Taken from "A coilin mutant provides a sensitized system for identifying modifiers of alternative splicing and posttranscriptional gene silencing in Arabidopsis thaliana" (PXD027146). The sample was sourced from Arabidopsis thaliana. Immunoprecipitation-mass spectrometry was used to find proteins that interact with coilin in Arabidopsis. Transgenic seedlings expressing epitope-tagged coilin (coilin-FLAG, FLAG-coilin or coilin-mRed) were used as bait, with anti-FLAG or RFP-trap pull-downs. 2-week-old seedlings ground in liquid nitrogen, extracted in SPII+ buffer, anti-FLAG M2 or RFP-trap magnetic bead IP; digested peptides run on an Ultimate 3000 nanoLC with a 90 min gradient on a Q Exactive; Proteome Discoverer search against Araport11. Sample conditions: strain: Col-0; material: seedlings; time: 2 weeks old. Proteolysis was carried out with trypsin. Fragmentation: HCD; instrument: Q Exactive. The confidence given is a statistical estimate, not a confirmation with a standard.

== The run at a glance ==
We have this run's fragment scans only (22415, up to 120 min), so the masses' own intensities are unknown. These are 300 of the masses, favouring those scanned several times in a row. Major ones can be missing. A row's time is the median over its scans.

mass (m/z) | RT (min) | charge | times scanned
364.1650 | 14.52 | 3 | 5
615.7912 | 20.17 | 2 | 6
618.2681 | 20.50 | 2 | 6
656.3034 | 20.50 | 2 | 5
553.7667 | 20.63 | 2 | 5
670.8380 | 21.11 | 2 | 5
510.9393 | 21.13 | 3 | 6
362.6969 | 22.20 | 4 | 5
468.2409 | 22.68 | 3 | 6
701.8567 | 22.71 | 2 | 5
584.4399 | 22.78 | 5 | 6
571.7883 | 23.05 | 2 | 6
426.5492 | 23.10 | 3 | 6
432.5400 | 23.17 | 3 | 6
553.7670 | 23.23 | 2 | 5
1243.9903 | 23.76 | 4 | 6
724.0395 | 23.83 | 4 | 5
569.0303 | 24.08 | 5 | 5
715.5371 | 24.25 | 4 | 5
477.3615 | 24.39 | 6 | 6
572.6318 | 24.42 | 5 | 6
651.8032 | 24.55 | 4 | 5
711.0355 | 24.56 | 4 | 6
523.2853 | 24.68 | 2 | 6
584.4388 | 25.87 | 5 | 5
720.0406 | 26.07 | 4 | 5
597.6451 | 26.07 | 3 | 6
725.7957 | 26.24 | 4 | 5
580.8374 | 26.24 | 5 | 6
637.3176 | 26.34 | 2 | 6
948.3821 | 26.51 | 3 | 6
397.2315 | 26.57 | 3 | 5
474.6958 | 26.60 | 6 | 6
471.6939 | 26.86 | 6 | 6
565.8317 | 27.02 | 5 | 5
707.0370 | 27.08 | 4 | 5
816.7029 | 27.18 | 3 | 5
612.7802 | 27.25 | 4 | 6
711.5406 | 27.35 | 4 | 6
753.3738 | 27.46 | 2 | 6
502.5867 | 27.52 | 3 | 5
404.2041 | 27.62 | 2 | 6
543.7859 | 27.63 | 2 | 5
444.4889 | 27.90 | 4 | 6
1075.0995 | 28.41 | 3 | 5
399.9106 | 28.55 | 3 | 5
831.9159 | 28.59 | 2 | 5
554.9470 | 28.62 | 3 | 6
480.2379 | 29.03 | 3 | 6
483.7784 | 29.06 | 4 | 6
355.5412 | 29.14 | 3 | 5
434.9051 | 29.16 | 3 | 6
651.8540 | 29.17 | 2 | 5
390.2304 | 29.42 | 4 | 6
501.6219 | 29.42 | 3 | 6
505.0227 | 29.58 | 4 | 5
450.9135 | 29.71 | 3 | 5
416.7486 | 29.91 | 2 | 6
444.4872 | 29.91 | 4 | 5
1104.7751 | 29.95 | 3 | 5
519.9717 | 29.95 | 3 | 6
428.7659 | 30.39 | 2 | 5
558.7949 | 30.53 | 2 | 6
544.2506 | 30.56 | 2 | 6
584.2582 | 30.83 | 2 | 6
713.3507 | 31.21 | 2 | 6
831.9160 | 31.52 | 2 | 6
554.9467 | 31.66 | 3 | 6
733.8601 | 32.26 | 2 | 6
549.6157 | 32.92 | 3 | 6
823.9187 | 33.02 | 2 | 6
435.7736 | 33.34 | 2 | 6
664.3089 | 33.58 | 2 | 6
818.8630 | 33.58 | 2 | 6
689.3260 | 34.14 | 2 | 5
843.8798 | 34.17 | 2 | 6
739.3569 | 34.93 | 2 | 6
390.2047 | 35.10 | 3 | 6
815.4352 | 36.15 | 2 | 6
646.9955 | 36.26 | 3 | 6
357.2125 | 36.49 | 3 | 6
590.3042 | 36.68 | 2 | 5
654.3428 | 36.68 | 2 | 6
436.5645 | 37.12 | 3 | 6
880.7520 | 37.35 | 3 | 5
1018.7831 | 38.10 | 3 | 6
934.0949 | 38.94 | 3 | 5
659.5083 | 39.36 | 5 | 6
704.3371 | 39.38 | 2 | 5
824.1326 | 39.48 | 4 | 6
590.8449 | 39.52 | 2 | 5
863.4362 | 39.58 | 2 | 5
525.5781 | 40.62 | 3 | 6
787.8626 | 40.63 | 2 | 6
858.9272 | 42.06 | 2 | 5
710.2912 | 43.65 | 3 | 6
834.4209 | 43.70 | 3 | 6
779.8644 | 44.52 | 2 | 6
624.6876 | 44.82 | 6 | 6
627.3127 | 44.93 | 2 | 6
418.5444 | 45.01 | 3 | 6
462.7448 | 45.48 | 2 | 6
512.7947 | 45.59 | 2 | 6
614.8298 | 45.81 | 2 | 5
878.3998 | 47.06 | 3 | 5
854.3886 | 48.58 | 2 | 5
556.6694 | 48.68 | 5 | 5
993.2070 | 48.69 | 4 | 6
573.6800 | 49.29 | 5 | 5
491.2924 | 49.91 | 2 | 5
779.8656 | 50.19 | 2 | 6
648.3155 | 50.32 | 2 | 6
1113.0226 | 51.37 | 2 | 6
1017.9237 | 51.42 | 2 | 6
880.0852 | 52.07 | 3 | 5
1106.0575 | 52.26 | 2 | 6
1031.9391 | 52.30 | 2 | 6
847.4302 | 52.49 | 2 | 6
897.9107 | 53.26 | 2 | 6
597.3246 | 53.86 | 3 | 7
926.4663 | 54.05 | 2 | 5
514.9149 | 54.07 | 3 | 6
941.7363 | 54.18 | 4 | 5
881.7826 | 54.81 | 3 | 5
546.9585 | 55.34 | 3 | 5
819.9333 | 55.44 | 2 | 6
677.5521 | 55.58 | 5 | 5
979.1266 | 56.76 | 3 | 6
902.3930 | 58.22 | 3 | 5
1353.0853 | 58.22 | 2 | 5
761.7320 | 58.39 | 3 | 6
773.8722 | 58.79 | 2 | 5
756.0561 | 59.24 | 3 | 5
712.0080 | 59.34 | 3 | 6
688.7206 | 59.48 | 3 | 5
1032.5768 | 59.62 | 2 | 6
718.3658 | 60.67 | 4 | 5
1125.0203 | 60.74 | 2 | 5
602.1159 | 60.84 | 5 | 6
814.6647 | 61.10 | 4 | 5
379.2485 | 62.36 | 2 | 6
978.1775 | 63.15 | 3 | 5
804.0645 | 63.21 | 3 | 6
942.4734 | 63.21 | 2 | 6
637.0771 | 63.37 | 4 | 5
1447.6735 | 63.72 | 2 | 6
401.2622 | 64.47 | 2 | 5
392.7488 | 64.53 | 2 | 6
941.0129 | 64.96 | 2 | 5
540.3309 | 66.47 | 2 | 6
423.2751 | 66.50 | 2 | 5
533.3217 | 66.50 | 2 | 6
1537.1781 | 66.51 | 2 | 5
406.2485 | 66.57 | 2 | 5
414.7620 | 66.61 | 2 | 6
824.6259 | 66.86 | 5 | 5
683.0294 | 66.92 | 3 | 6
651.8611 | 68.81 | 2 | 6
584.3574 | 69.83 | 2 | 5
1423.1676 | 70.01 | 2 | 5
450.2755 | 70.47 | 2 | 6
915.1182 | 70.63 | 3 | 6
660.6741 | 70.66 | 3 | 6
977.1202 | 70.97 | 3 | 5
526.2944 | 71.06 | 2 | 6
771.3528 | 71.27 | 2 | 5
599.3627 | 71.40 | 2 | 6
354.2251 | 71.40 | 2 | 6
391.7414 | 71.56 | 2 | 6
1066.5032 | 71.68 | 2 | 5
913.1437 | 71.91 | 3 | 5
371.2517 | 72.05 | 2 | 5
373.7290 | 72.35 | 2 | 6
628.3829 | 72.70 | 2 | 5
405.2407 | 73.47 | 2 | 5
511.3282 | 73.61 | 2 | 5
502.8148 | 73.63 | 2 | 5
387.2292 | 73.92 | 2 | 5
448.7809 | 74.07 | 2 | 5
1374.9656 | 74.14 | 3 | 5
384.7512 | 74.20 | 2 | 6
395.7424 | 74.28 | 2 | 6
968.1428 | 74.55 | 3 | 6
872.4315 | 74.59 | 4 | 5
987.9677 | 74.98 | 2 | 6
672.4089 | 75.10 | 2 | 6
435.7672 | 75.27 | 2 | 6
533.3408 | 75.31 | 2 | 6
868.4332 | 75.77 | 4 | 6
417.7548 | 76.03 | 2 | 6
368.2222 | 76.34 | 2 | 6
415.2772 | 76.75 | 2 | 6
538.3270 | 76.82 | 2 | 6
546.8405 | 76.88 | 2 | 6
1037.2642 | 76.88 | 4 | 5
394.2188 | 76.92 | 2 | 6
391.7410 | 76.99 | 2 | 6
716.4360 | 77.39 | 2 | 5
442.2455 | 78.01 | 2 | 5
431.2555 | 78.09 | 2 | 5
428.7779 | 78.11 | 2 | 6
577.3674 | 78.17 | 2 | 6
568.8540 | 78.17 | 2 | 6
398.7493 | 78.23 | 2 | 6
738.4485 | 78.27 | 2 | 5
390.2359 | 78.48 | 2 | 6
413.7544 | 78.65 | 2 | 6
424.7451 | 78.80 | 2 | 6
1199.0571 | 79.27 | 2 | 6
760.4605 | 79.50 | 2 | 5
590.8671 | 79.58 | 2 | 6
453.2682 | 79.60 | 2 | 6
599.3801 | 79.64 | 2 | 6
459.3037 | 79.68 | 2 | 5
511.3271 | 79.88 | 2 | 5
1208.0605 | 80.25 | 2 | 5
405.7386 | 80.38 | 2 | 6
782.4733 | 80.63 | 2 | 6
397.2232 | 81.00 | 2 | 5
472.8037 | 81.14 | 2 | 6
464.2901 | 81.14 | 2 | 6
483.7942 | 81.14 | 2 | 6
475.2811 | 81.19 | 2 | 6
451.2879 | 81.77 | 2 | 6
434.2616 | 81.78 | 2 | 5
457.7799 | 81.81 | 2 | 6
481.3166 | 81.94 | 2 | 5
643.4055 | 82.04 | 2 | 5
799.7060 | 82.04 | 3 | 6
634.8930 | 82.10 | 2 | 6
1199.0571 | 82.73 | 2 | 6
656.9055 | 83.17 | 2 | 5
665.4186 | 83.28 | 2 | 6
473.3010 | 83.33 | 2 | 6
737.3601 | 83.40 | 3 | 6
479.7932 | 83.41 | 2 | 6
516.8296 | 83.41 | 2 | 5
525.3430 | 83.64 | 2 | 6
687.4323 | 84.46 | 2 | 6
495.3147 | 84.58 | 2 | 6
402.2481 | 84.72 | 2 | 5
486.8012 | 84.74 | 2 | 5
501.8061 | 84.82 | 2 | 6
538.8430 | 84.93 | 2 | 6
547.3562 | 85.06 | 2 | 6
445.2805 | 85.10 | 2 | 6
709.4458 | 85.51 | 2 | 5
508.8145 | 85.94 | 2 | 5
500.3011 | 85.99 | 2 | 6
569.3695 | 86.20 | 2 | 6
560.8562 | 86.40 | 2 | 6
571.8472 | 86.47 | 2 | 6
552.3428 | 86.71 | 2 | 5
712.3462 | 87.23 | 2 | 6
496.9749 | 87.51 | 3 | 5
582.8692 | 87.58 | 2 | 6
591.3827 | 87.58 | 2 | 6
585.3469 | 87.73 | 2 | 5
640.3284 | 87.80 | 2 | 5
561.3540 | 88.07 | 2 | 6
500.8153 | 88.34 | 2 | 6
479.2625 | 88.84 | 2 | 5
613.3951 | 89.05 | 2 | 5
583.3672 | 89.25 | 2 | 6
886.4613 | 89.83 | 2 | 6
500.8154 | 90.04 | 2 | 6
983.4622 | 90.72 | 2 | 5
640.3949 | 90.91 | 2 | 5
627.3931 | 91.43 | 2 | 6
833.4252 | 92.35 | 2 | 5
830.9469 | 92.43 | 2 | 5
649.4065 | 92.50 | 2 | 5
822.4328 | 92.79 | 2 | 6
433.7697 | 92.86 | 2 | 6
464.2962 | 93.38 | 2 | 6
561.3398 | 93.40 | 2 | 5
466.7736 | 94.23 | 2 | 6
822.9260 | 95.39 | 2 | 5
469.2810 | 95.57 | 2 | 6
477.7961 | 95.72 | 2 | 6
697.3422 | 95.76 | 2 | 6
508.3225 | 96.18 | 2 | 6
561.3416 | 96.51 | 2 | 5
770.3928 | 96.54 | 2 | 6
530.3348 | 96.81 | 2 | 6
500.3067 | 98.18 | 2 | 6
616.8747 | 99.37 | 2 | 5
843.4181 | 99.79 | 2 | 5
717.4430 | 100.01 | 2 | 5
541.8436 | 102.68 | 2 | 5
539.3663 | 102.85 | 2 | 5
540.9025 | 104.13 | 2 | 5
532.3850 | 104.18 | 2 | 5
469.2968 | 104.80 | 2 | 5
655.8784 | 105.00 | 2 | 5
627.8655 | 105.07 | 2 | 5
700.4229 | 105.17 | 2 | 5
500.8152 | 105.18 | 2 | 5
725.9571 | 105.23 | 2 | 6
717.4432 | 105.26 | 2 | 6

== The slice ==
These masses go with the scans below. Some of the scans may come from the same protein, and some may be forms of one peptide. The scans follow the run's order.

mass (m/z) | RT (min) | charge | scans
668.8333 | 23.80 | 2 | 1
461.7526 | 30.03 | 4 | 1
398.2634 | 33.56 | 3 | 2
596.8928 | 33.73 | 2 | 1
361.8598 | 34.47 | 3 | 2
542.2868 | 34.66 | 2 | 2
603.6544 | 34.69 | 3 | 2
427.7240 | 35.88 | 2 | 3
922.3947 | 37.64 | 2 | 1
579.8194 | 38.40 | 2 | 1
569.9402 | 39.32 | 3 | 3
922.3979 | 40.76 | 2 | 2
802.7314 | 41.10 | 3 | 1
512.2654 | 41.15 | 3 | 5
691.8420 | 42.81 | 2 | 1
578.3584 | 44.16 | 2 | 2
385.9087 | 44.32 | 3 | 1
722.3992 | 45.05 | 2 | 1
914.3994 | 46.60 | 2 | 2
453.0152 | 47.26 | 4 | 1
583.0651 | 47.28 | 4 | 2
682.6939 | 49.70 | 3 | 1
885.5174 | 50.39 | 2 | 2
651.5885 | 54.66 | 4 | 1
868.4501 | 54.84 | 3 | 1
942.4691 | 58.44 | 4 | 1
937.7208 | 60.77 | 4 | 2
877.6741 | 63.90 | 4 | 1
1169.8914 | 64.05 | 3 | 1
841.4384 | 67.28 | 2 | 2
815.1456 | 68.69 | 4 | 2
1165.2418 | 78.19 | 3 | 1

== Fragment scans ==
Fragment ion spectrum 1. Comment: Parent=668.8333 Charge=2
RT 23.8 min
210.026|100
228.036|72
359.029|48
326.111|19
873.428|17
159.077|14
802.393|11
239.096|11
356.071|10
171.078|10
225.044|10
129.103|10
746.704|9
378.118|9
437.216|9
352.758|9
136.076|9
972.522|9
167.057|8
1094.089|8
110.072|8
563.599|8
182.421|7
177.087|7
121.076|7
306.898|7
Sequence: DKETTQVAVTSAS
Assignment confidence: fair
Source protein: Large ribosomal subunit protein uL24c (RPL24, P92959), if the peptide is right
Peak assignments:
y2 177.087
b7 802.393
b8 873.428
b8^2+ 437.216
y2-H2O 159.077

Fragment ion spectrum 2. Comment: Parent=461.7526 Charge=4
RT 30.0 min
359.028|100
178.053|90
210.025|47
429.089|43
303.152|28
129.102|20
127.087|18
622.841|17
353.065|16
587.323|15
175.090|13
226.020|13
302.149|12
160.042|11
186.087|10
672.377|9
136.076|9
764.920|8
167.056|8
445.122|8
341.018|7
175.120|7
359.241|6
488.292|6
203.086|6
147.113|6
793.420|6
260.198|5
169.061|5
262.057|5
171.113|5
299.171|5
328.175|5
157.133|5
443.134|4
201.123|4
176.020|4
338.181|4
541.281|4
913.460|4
Sequence: AMIGQVAGGGRTEKPMLK
Assignment confidence: good
Source protein: Large ribosomal subunit protein uL2z (RPL8A, P46286) (or a close relative)
Peak assignments:
y1 147.113
y2 260.198
y4 488.292
y11^2+ 587.323
y12^2+ 622.841
y13^2+ 672.377
y15^2+ 764.920
b2 203.086
y1-H2O 129.102
b12-H2O^2+ 541.281
a2 175.090

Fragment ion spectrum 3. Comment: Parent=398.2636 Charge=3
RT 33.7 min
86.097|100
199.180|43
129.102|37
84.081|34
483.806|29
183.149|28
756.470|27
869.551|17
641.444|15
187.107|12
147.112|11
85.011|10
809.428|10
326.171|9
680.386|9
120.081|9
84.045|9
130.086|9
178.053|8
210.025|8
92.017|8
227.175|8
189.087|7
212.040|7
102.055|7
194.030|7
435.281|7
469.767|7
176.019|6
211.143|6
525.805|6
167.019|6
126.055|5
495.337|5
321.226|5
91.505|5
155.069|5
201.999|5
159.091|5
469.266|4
Sequence: LLPLDLRPKK
Assignment confidence: firm
Source protein: Large ribosomal subunit protein uL29z (RPL35A, Q9SF53) (or a close relative)
Peak assignments:
y1 147.112
y5 641.444
y5^2+ 321.226
y6 756.470
y7 869.551
y7^2+ 435.281
y8^2+ 483.806
b2 227.175
y1-H2O 129.102
y1-NH3 130.086
a2 199.180
internal LP-CO 183.149
internal LP 211.143
internal PLD 326.171
internal LRPK 495.337
K-NH3 immonium 84.081
L/I immonium 86.097

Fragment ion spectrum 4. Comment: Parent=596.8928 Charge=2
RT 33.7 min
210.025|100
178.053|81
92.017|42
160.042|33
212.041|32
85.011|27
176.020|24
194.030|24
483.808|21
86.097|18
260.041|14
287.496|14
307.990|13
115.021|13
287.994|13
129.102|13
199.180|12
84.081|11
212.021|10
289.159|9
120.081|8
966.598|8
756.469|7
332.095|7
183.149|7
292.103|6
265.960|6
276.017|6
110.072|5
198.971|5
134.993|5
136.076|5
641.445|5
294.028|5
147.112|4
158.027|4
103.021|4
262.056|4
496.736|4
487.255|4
The same neutral mass as scan 3, at another charge and at about the same time. Recurring here: that scan's y1, y5, y6 and y8^2+.
Sequence: LLPLDLRPKK
Assignment confidence: good
Source protein: Large ribosomal subunit protein uL29z (RPL35A, Q9SF53) (or a close relative)
Peak assignments:
y1 147.112
y5 641.445
y6 756.469
y8 966.598
y8^2+ 483.808
y1-H2O 129.102
a2 199.180
K-NH3 immonium 84.081
L/I immonium 86.097

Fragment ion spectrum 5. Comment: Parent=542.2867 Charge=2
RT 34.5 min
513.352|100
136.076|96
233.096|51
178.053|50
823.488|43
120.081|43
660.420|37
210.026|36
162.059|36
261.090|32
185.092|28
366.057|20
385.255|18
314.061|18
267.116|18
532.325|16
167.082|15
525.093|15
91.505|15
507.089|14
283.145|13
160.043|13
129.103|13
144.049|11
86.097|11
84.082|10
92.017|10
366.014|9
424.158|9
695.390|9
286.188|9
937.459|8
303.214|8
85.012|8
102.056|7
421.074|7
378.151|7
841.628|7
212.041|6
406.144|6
Sequence: EMYFPIRK
Assignment confidence: firm
Source protein: Large ribosomal subunit protein uL29z (RPL35A, Q9SF53) (or a close relative)
Peak assignments:
y2 303.214
y4 513.352
y5 660.420
y6 823.488
b2 261.090
b3 424.158
b7 937.459
y1-H2O 129.103
y2-NH3 286.188
b3-H2O 406.144
a1 102.056
a2 233.096
K-NH3 immonium 84.082
L/I immonium 86.097
F immonium 120.081
Y immonium 136.076

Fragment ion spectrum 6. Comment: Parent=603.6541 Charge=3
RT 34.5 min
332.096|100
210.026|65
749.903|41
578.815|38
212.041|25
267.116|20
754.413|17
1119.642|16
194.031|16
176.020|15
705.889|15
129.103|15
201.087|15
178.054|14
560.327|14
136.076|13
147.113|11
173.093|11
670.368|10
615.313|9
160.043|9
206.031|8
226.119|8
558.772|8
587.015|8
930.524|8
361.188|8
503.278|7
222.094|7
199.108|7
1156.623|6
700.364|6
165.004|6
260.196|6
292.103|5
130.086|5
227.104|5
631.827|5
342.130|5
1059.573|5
Sequence: AETPAGYPC(+57.02)IRPIHVK
Assignment confidence: good
Source protein: Germin-like protein subfamily 3 member 1 (GLP1, P94040)
Peak assignments:
y1 147.113
y9 1119.642
y9^2+ 560.327
y11^2+ 670.368
y12^2+ 705.889
y13^2+ 754.413
y13^3+ 503.278
b2 201.087
y1-H2O 129.103
y1-NH3 130.086
a2 173.093
internal PAG 226.119
Y immonium 136.076

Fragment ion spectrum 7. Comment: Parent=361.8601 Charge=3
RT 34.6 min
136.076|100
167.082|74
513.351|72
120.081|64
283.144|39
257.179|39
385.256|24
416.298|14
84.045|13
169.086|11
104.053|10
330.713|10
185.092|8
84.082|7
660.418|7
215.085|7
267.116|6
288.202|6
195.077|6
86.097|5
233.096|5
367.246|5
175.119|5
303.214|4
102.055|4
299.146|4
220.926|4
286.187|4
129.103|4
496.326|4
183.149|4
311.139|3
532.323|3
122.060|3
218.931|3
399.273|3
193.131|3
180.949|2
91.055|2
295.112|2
The same neutral mass as scan 5, at another charge and at about the same time. Recurring here: scan 5's y2, y4 and y5.
Sequence: EMYFPIRK
Assignment confidence: firm
Source protein: Large ribosomal subunit protein uL29z (RPL35A, Q9SF53) (or a close relative)
Peak assignments:
y2 303.214
y3 416.298
y4 513.351
y4^2+ 257.179
y5 660.418
y5^2+ 330.713
y1-H2O 129.103
y2-NH3 286.187
y3-NH3 399.273
y4-NH3 496.326
a1 102.055
a2 233.096
internal MY-CO 267.116
internal YF-CO 283.144
internal MY 295.112
internal YF 311.139
internal PIR 367.246
E-H2O immonium 84.045
K-NH3 immonium 84.082
L/I immonium 86.097
M immonium 104.053
F immonium 120.081
Y immonium 136.076

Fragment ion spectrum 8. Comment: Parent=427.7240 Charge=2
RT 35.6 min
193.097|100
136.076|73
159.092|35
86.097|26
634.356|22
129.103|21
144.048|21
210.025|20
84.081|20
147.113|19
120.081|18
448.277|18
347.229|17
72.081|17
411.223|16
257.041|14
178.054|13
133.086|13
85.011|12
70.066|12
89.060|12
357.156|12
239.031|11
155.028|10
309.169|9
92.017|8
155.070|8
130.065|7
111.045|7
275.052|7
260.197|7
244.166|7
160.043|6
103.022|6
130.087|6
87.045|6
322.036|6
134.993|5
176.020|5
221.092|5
Sequence: GYWTSLK
Assignment confidence: firm
Source protein: Large ribosomal subunit protein bL32c (rpl32, P61847)
Peak assignments:
y1 147.113
y2 260.197
y3 347.229
y4 448.277
y5 634.356
b2 221.092
y1-H2O 129.103
y1-NH3 130.087
y5-NH3^2+ 309.169
a2 193.097
K-NH3 immonium 84.081
L/I immonium 86.097
Y immonium 136.076
W immonium 159.092

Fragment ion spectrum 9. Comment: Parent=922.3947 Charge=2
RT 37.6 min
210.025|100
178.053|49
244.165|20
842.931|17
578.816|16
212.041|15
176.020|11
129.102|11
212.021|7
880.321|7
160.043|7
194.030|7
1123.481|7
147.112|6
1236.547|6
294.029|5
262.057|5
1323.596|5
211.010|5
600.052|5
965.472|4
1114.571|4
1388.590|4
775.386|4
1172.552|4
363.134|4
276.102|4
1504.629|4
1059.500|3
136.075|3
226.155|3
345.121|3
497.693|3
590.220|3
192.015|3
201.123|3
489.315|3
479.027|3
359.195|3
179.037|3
Sequence: SGMSSASLC(+57.02)M(+15.99)ENTLDPK
Assignment confidence: firm
Source protein: Subtilisin-like protease SBT1.6 (SBT1.6, O49607)
Peak assignments:
y1 147.112
y2 244.165
y3 359.195
y9 1123.481
y10 1236.547
y11 1323.596
b3 276.102
b4 363.134
y1-H2O 129.102
y2-H2O 226.155
b4-H2O 345.121
b7-H2O 590.220

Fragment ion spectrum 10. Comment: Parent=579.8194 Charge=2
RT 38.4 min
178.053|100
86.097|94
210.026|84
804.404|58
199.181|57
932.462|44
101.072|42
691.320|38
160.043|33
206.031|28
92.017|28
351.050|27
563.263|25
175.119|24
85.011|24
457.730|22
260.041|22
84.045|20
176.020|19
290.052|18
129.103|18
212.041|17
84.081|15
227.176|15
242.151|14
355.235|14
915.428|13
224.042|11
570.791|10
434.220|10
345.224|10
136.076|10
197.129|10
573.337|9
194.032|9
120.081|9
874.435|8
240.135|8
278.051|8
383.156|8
Sequence: IIGALQDC(+57.02)LR
Assignment confidence: tentative
Other candidates: IIGLAQDC(+57.02)LR (speculative)
Peak assignments (top candidate):
y1 175.119
y4 563.263
y5 691.320
y6 804.404
y8 932.462
b2 227.176
b4 355.235
y8-NH3 915.428
y8-H2O^2+ 457.730
a2 199.181
internal IGA 242.151
Q-NH3 immonium 84.045
L/I immonium 86.097
Q immonium 101.072

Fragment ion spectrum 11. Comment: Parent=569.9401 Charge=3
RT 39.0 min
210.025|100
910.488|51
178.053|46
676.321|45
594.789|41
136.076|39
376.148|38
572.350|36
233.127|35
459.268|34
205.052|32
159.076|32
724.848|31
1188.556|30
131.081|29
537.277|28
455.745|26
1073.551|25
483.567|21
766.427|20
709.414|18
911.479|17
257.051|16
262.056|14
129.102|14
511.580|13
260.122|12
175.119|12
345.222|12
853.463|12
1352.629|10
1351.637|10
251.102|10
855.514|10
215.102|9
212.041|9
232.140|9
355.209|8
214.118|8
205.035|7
Sequence: SATPYDYGSGHLNLGR
Assignment confidence: firm
Source protein: Subtilisin-like protease SBT1.6 (SBT1.6, O49607)
Peak assignments:
y1 175.119
y2 232.140
y3 345.222
y4 459.268
y5 572.350
y6 709.414
y6^2+ 355.209
y7 766.427
y8 853.463
y9 910.488
y9^2+ 455.745
y10 1073.551
y10^2+ 537.277
y11^2+ 594.789
y12 1351.637
y12^2+ 676.321
y13^2+ 724.848
y13^3+ 483.567
b2 159.076
b3 260.122
a2 131.081
internal PYD 376.148
Y immonium 136.076
y12 isotope 1352.629

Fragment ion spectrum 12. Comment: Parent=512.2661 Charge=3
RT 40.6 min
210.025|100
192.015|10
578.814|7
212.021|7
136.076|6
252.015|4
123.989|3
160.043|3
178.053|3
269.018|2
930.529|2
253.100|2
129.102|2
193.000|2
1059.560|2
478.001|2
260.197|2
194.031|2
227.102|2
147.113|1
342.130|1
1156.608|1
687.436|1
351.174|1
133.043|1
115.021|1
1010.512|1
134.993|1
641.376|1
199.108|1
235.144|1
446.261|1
Sequence: DDDFARQIGEKLK
Assignment confidence: fair
Source protein: Diacylglycerol kinase (AT9943_LOCUS7261, A0A7G2E7U3), if the peptide is right
Peak assignments:
y1 147.113
y2 260.197
y6 687.436
y1-H2O 129.102

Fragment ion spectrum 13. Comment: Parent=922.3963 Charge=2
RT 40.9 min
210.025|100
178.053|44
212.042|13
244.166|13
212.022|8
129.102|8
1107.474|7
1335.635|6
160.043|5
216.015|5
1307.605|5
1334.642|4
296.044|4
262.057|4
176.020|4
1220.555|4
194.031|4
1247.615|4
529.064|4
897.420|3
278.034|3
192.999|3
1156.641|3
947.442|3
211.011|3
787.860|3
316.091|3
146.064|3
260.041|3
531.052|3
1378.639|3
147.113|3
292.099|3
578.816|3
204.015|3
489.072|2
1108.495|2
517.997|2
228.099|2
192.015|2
Sequence: SGM(+15.99)SSASLC(+57.02)MENTLDPK
Assignment confidence: good
Source protein: Subtilisin-like protease SBT1.6 (SBT1.6, O49607)
Peak assignments:
y1 147.113
y2 244.166
y8 947.442
y9 1107.474
y10 1220.555
y11 1307.605
y12 1378.639
b3 292.099
y1-H2O 129.102
b3-CH4SO 228.099

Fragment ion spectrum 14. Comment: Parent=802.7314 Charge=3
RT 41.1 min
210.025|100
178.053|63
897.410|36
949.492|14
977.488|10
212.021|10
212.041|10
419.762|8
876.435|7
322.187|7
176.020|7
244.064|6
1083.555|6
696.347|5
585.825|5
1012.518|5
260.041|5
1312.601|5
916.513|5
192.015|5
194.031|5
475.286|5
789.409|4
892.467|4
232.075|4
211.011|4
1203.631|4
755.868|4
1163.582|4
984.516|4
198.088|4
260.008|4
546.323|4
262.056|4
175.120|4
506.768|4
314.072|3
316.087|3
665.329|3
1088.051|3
Sequence: AC(+57.02)DVTRPVIAC(+57.02)SVTSNEASQLK
Assignment confidence: good
Source protein: a variant or close relative of Ribosomal protein L7Ae/L30e/S12e/Gadd45 family protein (At5g20160, F4K455)
Peak assignments:
y4 475.286
y5 546.323
y7 789.409
y8 876.435
y9 977.488
y11 1163.582
y20^2+ 1088.051
b2 232.075
b9 1012.518
b9^2+ 506.768
b10 1083.555
b12-H2O 1312.601

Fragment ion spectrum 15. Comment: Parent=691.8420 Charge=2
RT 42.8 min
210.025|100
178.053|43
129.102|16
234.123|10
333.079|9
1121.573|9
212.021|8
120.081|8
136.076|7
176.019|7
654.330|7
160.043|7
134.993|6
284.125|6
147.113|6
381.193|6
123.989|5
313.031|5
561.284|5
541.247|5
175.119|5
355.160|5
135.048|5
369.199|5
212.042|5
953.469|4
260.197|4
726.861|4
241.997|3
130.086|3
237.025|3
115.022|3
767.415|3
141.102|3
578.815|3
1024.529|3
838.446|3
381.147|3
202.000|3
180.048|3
Sequence: NFPADAILGDGHR
Assignment confidence: firm
Source protein: Subtilisin-like protease SBT1.6 (SBT1.6, O49607)
Peak assignments:
y1 175.119
y3 369.199
y5 541.247
y6 654.330
y7 767.415
y8 838.446
y9 953.469
y10 1024.529
y11 1121.573
y11^2+ 561.284
a2 234.123
F immonium 120.081

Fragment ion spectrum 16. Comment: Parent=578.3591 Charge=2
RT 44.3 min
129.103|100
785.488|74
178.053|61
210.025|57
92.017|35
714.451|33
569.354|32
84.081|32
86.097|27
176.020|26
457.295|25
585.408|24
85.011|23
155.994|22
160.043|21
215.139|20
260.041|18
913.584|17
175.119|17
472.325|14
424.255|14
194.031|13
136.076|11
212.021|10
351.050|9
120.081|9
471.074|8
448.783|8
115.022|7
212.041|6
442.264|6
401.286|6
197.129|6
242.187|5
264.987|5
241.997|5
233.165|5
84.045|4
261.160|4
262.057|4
Sequence: ELKAELALLR
Assignment confidence: firm
Source protein: Large ribosomal subunit protein uL29z (RPL35A, Q9SF53)
Peak assignments:
y1 175.119
y3 401.286
y4 472.325
y5 585.408
y6 714.451
y7 785.488
y8 913.584
y8^2+ 457.295
b4 442.264
y8-NH3^2+ 448.783
b4-H2O 424.255
a2 215.139
precursor-H2O^2+ 569.354
E-H2O immonium 84.045
K-NH3 immonium 84.081
L/I immonium 86.097

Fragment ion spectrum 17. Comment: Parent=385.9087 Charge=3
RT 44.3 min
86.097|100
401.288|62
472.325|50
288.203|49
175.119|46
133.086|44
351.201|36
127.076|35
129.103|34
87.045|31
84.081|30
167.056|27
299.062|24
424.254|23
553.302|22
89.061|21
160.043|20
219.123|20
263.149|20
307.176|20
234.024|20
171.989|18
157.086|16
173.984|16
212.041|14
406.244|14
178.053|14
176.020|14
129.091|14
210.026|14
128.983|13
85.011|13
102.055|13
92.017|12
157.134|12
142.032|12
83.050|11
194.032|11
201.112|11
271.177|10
Same neutral mass as scan 16, at another charge and at about the same time. The peaks in common include that scan's y1, y3 and y4.
Sequence: ELKAELALLR
Assignment confidence: good
Source protein: Large ribosomal subunit protein uL29z (RPL35A, Q9SF53)
Peak assignments:
y1 175.119
y2 288.203
y3 401.288
y4 472.325
y2-NH3 271.177
b4-H2O 424.254
b5-H2O 553.302
a1 102.055
K-NH3 immonium 84.081
L/I immonium 86.097

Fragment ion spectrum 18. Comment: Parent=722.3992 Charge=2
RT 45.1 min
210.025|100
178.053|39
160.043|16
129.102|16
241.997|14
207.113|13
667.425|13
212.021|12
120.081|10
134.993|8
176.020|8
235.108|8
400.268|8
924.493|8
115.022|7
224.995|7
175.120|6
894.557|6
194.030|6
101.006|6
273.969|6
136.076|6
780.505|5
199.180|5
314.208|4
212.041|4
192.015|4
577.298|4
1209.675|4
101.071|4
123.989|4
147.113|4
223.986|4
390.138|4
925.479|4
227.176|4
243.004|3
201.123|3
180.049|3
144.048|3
Sequence: SFSDLNLGPIPKR
Assignment confidence: firm
Source protein: Subtilisin-like protease SBT1.6 (SBT1.6, O49607)
Peak assignments:
y1 175.120
y3 400.268
y6 667.425
y7 780.505
y8 894.557
y11 1209.675
b2 235.108
a2 207.113
F immonium 120.081

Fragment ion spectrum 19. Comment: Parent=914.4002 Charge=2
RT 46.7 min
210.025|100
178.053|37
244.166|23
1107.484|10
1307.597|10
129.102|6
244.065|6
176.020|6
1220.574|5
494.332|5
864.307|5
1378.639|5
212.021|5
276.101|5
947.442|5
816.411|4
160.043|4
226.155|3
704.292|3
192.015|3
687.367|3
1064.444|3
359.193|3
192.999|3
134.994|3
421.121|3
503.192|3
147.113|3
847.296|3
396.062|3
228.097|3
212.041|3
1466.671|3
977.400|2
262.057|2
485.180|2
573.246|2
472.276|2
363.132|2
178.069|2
Against scan 9, this peptide measures about 15.99 Da lighter. Shared peaks include scan 9's b3, b4, y1, y2 and y3. Moved by the same mass: that scan's y9 to 1107.484, y10 to 1220.574, y11 to 1307.597.
Sequence: SGMSSASLC(+57.02)MENTLDPK
Assignment confidence: firm
Source protein: Subtilisin-like protease SBT1.6 (SBT1.6, O49607)
Peak assignments:
y1 147.113
y2 244.166
y3 359.193
y4 472.276
y6 687.367
y7 816.411
y8 947.442
y9 1107.484
y10 1220.574
y11 1307.597
y12 1378.639
b3 276.101
b4 363.132
y1-H2O 129.102
y2-H2O 226.155
b6-H2O 503.192
internal C(+57.02)ME 421.121

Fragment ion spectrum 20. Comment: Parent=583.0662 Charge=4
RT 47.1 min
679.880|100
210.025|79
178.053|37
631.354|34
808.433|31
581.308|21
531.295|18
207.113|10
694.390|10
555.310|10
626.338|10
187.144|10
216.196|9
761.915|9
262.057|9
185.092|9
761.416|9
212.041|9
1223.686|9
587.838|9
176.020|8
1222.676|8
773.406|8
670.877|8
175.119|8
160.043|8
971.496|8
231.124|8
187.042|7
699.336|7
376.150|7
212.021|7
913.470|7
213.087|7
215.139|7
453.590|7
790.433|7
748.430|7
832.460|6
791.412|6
Sequence: KPSPGNLNYPSITAVFPTNRR
Assignment confidence: good
Source protein: Subtilisin-like protease SBT1.6 (SBT1.6, O49607)
Peak assignments:
y1 175.119
y6 790.433
y9^2+ 531.295
y10^2+ 587.838
y11^2+ 631.354
y12^2+ 679.880
y12^3+ 453.590
y13^2+ 761.416
b6 581.308
b7 694.390
b8 808.433
b9 971.496
y5-NH3 626.338
y6-NH3 773.406
y12-H2O^2+ 670.877
b8-NH3 791.412
internal PS 185.092
internal IT-CO 187.144
internal IT 215.139
y13^2+ isotope 761.915

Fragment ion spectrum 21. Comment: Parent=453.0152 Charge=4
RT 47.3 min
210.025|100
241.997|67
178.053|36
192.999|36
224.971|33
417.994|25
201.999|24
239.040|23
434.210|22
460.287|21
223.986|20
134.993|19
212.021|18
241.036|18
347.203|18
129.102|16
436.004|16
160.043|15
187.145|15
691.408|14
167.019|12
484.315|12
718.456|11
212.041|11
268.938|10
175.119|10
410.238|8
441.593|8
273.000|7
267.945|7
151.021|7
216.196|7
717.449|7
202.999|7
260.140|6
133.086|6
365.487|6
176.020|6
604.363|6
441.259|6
Sequence: PKQIHEIKDFLLTAR
Assignment confidence: good
Source protein: Large ribosomal subunit protein eL38z/eL38y (RPL38A, O22860)
Peak assignments:
y1 175.119
y3 347.203
y4 460.287
b5 604.363

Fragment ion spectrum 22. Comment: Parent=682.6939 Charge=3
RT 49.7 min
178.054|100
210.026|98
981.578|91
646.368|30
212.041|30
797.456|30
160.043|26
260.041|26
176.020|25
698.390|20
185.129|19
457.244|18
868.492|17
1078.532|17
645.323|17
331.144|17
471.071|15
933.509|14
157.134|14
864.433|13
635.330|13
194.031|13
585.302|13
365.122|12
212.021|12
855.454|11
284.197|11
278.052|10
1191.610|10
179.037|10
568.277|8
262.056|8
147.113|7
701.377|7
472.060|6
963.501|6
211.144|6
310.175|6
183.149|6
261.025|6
Sequence: STKDNVPLIDVTQHGFFK
Assignment confidence: good
Source protein: Large ribosomal subunit protein uL15x (RPL27AC, P49637)
Peak assignments:
y1 147.113
y5 635.330
y7 864.433
y8 963.501
y9 1078.532
y10 1191.610
y12^2+ 701.377
b6 645.323
b8 855.454

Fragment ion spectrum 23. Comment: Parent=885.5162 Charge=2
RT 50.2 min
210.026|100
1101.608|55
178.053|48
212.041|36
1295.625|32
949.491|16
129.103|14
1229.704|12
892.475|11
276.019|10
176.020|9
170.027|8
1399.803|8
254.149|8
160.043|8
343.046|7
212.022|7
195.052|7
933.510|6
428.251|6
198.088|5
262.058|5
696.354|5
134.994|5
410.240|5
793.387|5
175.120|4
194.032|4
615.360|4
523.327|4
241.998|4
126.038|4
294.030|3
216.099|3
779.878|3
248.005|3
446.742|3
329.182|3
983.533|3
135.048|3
Sequence: GTIVGIKPAPVIASFSGR
Assignment confidence: good
Source protein: Subtilisin-like protease SBT1.6 (SBT1.6, O49607)
Peak assignments:
y1 175.120
y9 933.510
y11 1101.608
y12 1229.704
y12^2+ 615.360
y14 1399.803
b5 428.251
b3-H2O 254.149
b5-H2O 410.240
b6-H2O 523.327

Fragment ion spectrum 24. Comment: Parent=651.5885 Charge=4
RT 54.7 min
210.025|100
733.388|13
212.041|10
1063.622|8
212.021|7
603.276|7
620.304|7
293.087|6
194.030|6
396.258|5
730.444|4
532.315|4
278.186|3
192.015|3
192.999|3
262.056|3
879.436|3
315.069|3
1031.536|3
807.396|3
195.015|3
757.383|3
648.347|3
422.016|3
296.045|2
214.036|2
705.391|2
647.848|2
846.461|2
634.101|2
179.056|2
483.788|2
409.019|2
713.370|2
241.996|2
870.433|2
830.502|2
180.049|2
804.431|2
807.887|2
Sequence: KTEFNILSGTSMAC(+57.02)PHVSGAAALLK
Assignment confidence: good
Source protein: Subtilisin-like protease SBT1.6 (SBT1.6, O49607)
Peak assignments:
y8 730.444
y10^2+ 483.788
y11 1063.622
y11^2+ 532.315
y13^2+ 647.848
y14^2+ 713.370
y18^2+ 879.436
b5 620.304
b6 733.388
b7 846.461
y18-H2O^2+ 870.433
b5-NH3 603.276
a6 705.391
y13^2+ isotope 648.347

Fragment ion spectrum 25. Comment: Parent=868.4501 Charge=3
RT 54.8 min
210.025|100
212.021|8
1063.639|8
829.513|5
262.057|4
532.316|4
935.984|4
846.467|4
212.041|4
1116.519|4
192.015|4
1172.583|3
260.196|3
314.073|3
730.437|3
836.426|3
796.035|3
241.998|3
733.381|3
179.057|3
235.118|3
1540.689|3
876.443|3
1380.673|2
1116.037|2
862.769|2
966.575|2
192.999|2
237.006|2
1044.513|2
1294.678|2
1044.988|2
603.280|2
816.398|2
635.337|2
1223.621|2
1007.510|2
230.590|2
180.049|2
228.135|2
Same neutral mass as scan 24, in a different charge state and at about the same time. The peaks in common include that scan's b6, b7, y8, y11 and y11^2+.
Sequence: KTEFNILSGTSMAC(+57.02)PHVSGAAALLK
Assignment confidence: good
Source protein: Subtilisin-like protease SBT1.6 (SBT1.6, O49607)
Peak assignments:
y2 260.196
y8 730.437
y9 829.513
y10 966.575
y11 1063.639
y11^2+ 532.316
y13 1294.678
y19^2+ 935.984
b6 733.381
b7 846.467
b13 1380.673
b14 1540.689
b20^2+ 1044.988
b22^2+ 1116.037
b23^2+ 1172.583
b5-NH3 603.280
precursor-NH3^3+ 862.769

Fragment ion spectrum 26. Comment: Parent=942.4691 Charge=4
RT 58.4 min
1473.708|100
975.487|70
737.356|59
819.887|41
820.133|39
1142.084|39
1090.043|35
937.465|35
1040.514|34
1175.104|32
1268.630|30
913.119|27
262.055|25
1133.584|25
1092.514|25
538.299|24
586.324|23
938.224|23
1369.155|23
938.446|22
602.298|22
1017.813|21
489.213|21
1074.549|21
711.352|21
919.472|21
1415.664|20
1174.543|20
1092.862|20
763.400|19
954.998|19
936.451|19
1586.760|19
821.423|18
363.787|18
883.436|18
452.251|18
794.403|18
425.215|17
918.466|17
Sequence: AGGVGM(+15.99)ILANGASNGEGLVGDAHLIPAC(+57.02)AVGSNEGDRIK via the M+3 peak
Assignment confidence: speculative
Other candidates: AGGVGM(+15.99)ILANGASN(+0.98)GEGLVGDAHLIPAC(+57.02)AVGSNEGDRIK via the M+2 peak (speculative); AGGVGM(+15.99)ILAN(+0.98)GASNGEGLVGDAHLIPAC(+57.02)AVGSNEGDRIK via the M+2 peak (speculative)
Source protein: Subtilisin-like protease SBT1.6 (SBT1.6, O49607)
Peak assignments (top candidate):
y8 918.466
y9 975.487
y10 1074.549
y14 1473.708
y14^2+ 737.356
y20^2+ 1040.514
y21^2+ 1090.043
y23^2+ 1175.104
y28^3+ 936.451
b6 489.213
b7 602.298
b16 1415.664
b6-CH4SO 425.215
b7-CH4SO 538.299
b10-NH3 883.436
precursor-NH3^4+ 937.465
y8 isotope 919.472

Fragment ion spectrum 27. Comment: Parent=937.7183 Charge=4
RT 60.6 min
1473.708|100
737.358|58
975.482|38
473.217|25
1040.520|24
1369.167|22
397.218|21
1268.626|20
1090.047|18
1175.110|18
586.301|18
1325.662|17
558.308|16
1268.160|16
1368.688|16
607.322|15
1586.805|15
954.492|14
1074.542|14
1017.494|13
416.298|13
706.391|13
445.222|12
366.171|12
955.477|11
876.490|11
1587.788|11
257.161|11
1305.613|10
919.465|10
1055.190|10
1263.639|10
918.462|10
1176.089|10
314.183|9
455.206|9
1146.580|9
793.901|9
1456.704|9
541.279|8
Sequence: AGGVGMILANGASNGEGLVGDAHLIPAC(+57.02)AVGSNEGDRIK
Assignment confidence: good
Source protein: Subtilisin-like protease SBT1.6 (SBT1.6, O49607)
Peak assignments:
y3 416.298
y8 918.462
y9 975.482
y10 1074.542
y12 1305.613
y14 1473.708
y14^2+ 737.358
y15 1586.805
y15^2+ 793.901
y18^2+ 954.492
y20^2+ 1040.520
y21^2+ 1090.047
y22^2+ 1146.580
y23^2+ 1175.110
y25^2+ 1268.160
y27^2+ 1368.688
y29^3+ 955.477
b6 473.217
b7 586.301
b17 1456.704
y4-H2O^2+ 257.161
b6-H2O 455.206
a6 445.222
a7 558.308
y8 isotope 919.465

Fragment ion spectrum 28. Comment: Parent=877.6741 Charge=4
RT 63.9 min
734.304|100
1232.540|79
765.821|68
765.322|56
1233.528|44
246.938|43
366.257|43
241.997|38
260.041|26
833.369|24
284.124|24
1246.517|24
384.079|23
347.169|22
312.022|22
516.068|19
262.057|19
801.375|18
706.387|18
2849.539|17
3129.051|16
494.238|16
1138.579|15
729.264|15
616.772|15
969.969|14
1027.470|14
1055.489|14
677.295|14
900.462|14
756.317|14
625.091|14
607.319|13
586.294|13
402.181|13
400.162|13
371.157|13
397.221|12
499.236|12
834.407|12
Sequence: AGGVGMILANGASNGEGLVGDAHLIPAC(+57.02)AVGSNEGDR via the M+1 peak
Assignment confidence: speculative
Other candidates: AGGVGMILAN(+0.98)GASNGEGLVGDAHLIPAC(+57.02)AVGSNEGDR (speculative); AGGVGMILANGASN(+0.98)GEGLVGDAHLIPAC(+57.02)AVGSNEGDR (speculative)
Source protein: Subtilisin-like protease SBT1.6 (SBT1.6, O49607), if the peptide is right
Peak assignments (top candidate):
y3 347.169
y6 677.295
y7 734.304
y8 833.369
y12 1232.540
y12^2+ 616.772
b7 586.294
internal AC(+57.02)AV 402.181
internal PAC(+57.02)AV 499.236

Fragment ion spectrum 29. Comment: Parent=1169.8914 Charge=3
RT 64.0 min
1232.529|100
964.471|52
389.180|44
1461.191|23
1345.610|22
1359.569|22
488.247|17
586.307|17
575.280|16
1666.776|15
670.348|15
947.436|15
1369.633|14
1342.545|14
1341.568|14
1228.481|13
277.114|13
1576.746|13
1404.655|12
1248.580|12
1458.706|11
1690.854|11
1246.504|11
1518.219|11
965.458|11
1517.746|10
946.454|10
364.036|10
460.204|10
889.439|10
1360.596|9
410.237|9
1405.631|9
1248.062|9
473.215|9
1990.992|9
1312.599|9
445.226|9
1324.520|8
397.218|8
Against scan 27, the neutral mass is about 240.19 Da lighter. The peaks in common include scan 27's b6 and b7. Shifted by that mass, divided by the ion's charge: that scan's y27^2+ to 1248.580 (y25^2+ here).
Sequence: AGGVGMILANGASN(+0.98)GEGLVGDAHLIPAC(+57.02)AVGSNEGDR
Assignment confidence: fair
Source protein: Subtilisin-like protease SBT1.6 (SBT1.6, O49607), if the peptide is right
Peak assignments:
y12 1232.529
y13 1345.610
y14 1458.706
y16 1666.776
y25^2+ 1248.580
y27^2+ 1312.599
y28^2+ 1369.633
y31^2+ 1518.219
b6 473.215
b7 586.307
y28-H2O^2+ 1360.596

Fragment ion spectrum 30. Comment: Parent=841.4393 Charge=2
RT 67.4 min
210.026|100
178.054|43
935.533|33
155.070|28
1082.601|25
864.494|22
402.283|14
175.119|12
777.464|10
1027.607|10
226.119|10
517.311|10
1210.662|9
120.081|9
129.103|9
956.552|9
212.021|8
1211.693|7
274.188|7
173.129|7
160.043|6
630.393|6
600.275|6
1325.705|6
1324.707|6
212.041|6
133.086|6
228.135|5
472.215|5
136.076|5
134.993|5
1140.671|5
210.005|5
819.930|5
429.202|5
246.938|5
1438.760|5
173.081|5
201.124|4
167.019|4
Sequence: KGGDAIYIGWVFNNK
Assignment confidence: tentative
Source protein: hypothetical protein (AT9943_LOCUS14856, A0A7G2EXR9), if the peptide is right
Peak assignments:
y11 1324.707
b5 429.202
y1-H2O 129.103
b3-NH3 226.119
F immonium 120.081
Y immonium 136.076
y11 isotope 1325.705

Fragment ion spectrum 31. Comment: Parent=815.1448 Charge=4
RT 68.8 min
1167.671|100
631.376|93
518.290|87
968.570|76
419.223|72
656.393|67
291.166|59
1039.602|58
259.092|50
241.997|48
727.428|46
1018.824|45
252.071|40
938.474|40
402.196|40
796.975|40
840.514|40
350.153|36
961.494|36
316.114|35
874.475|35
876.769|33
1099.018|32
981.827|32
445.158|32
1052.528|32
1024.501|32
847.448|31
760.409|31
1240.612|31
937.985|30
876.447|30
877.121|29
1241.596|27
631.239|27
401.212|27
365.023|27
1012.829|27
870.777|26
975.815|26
Sequence: DAEEWFFTKTEELNREVATNSELVQSGK
Assignment confidence: firm
Source protein: Keratin, type I cytoskeletal 14 (KRT14, P02533, Homo sapiens) (or a close relative), a common contaminant
Peak assignments:
y3 291.166
y4 419.223
y5 518.290
y6 631.376
y8 847.448
y9 961.494
y19^2+ 1052.528
y23^3+ 876.447
y24^3+ 938.474
y26^3+ 1024.501
b3 316.114
b4 445.158
b5 631.239
b26^3+ 1018.824
y4-H2O 401.212
y4-NH3 402.196
internal EE 259.092

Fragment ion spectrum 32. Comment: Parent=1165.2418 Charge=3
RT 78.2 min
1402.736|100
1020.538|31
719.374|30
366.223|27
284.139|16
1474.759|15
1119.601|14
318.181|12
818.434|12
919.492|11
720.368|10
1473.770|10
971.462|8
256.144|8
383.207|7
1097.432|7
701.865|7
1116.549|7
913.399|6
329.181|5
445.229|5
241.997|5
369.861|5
Sequence: GIFVSSSAGNEGPNGMSVTNLAPWVTTVGASTIDR via the M+1 peak
Assignment confidence: tentative
Other candidates: GIFVSSSAGNEGPN(+0.98)GMSVTNLAPWVTTVGASTIDR (speculative)
Source protein: Subtilisin-like protease SBT1.6 (SBT1.6, O49607), if the peptide is right
Peak assignments (top candidate):
y7 719.374
y8 818.434
y9 919.492
y10 1020.538
y11 1119.601
y13 1402.736
y13^2+ 701.865
y14 1473.770
b3 318.181
internal PW-CO 256.144
internal PW 284.139
internal TNL 329.181
internal PWV 383.207

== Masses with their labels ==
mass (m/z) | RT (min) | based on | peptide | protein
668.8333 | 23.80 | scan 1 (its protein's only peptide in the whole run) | DKETTQVAVTSAS (uncertain) | RPL24, if the peptide is right (rests on one peptide)
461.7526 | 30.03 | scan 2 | AMIGQVAGGGRTEKPMLK | RPL8A (or a close relative)
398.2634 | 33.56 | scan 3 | LLPLDLRPKK | RPL35A (or a close relative)
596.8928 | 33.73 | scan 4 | LLPLDLRPKK | RPL35A (or a close relative)
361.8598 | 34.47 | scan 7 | EMYFPIRK | RPL35A (or a close relative)
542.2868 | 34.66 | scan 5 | EMYFPIRK | RPL35A (or a close relative)
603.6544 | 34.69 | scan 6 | AETPAGYPC(+57.02)IRPIHVK | GLP1
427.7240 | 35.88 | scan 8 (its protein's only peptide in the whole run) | GYWTSLK | rpl32 (rests on one peptide)
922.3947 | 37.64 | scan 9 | SGMSSASLC(+57.02)M(+15.99)ENTLDPK | SBT1.6
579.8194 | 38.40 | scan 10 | IIGALQDC(+57.02)LR (only a guess) | -
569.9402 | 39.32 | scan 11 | SATPYDYGSGHLNLGR | SBT1.6
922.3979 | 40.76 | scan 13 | SGM(+15.99)SSASLC(+57.02)MENTLDPK | SBT1.6
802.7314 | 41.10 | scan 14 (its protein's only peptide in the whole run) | AC(+57.02)DVTRPVIAC(+57.02)SVTSNEASQLK | a variant or close relative of Ribosomal protein L7Ae/L30e/S12e/Gadd45 family protein (F4K455) (rests on one peptide)
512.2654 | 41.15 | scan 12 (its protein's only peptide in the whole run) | DDDFARQIGEKLK (uncertain) | Diacylglycerol kinase (A0A7G2E7U3), if the peptide is right (rests on one peptide)
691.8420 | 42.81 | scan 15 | NFPADAILGDGHR | SBT1.6
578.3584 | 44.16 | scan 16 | ELKAELALLR | RPL35A
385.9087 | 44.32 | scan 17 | ELKAELALLR | RPL35A
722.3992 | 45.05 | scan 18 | SFSDLNLGPIPKR | SBT1.6
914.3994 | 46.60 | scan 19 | SGMSSASLC(+57.02)MENTLDPK | SBT1.6
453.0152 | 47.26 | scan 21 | PKQIHEIKDFLLTAR | RPL38A
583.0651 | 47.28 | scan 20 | KPSPGNLNYPSITAVFPTNRR | SBT1.6
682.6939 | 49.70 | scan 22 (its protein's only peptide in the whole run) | STKDNVPLIDVTQHGFFK | RPL27AC (rests on one peptide)
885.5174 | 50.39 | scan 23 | GTIVGIKPAPVIASFSGR | SBT1.6
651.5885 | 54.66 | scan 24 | KTEFNILSGTSMAC(+57.02)PHVSGAAALLK | SBT1.6
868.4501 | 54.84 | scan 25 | KTEFNILSGTSMAC(+57.02)PHVSGAAALLK | SBT1.6
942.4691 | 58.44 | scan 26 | AGGVGM(+15.99)ILANGASNGEGLVGDAHLIPAC(+57.02)AVGSNEGDRIK via the M+3 peak (uncertain) | SBT1.6
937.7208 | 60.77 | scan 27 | AGGVGMILANGASNGEGLVGDAHLIPAC(+57.02)AVGSNEGDRIK | SBT1.6
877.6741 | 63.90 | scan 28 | AGGVGMILANGASNGEGLVGDAHLIPAC(+57.02)AVGSNEGDR via the M+1 peak (only a guess) | SBT1.6, if the peptide is right
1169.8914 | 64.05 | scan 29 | AGGVGMILANGASN(+0.98)GEGLVGDAHLIPAC(+57.02)AVGSNEGDR (uncertain) | SBT1.6, if the peptide is right
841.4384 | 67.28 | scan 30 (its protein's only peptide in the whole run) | KGGDAIYIGWVFNNK (uncertain) | hypothetical protein (A0A7G2EXR9), if the peptide is right (rests on one peptide)
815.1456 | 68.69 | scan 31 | DAEEWFFTKTEELNREVATNSELVQSGK | KRT14 of Homo sapiens (or a close relative), a contaminant
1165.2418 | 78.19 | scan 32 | GIFVSSSAGNEGPNGMSVTNLAPWVTTVGASTIDR via the M+1 peak (only a guess) | SBT1.6, if the peptide is right

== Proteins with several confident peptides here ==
- Scans 3, 4, 5, 7, 16 and 17: 3 peptides of Large ribosomal subunit protein uL29z (RPL35A, Q9SF53). These scans cover residues 23-32, 78-87 and 111-118 of its 123 residues. 2 of the peptides could also come from a close relative.
- Scans 9, 11, 13, 15, 18, 19, 20, 23, 24, 25, 26 and 27: 8 peptides of Subtilisin-like protease SBT1.6 (SBT1.6, O49607). These scans cover residues 140-152, 337-349, 374-390, 416-454, 471-488, 528-552, 589-604 and 648-668 of its 764 residues. Scans 28, 29 and 32 may belong here too.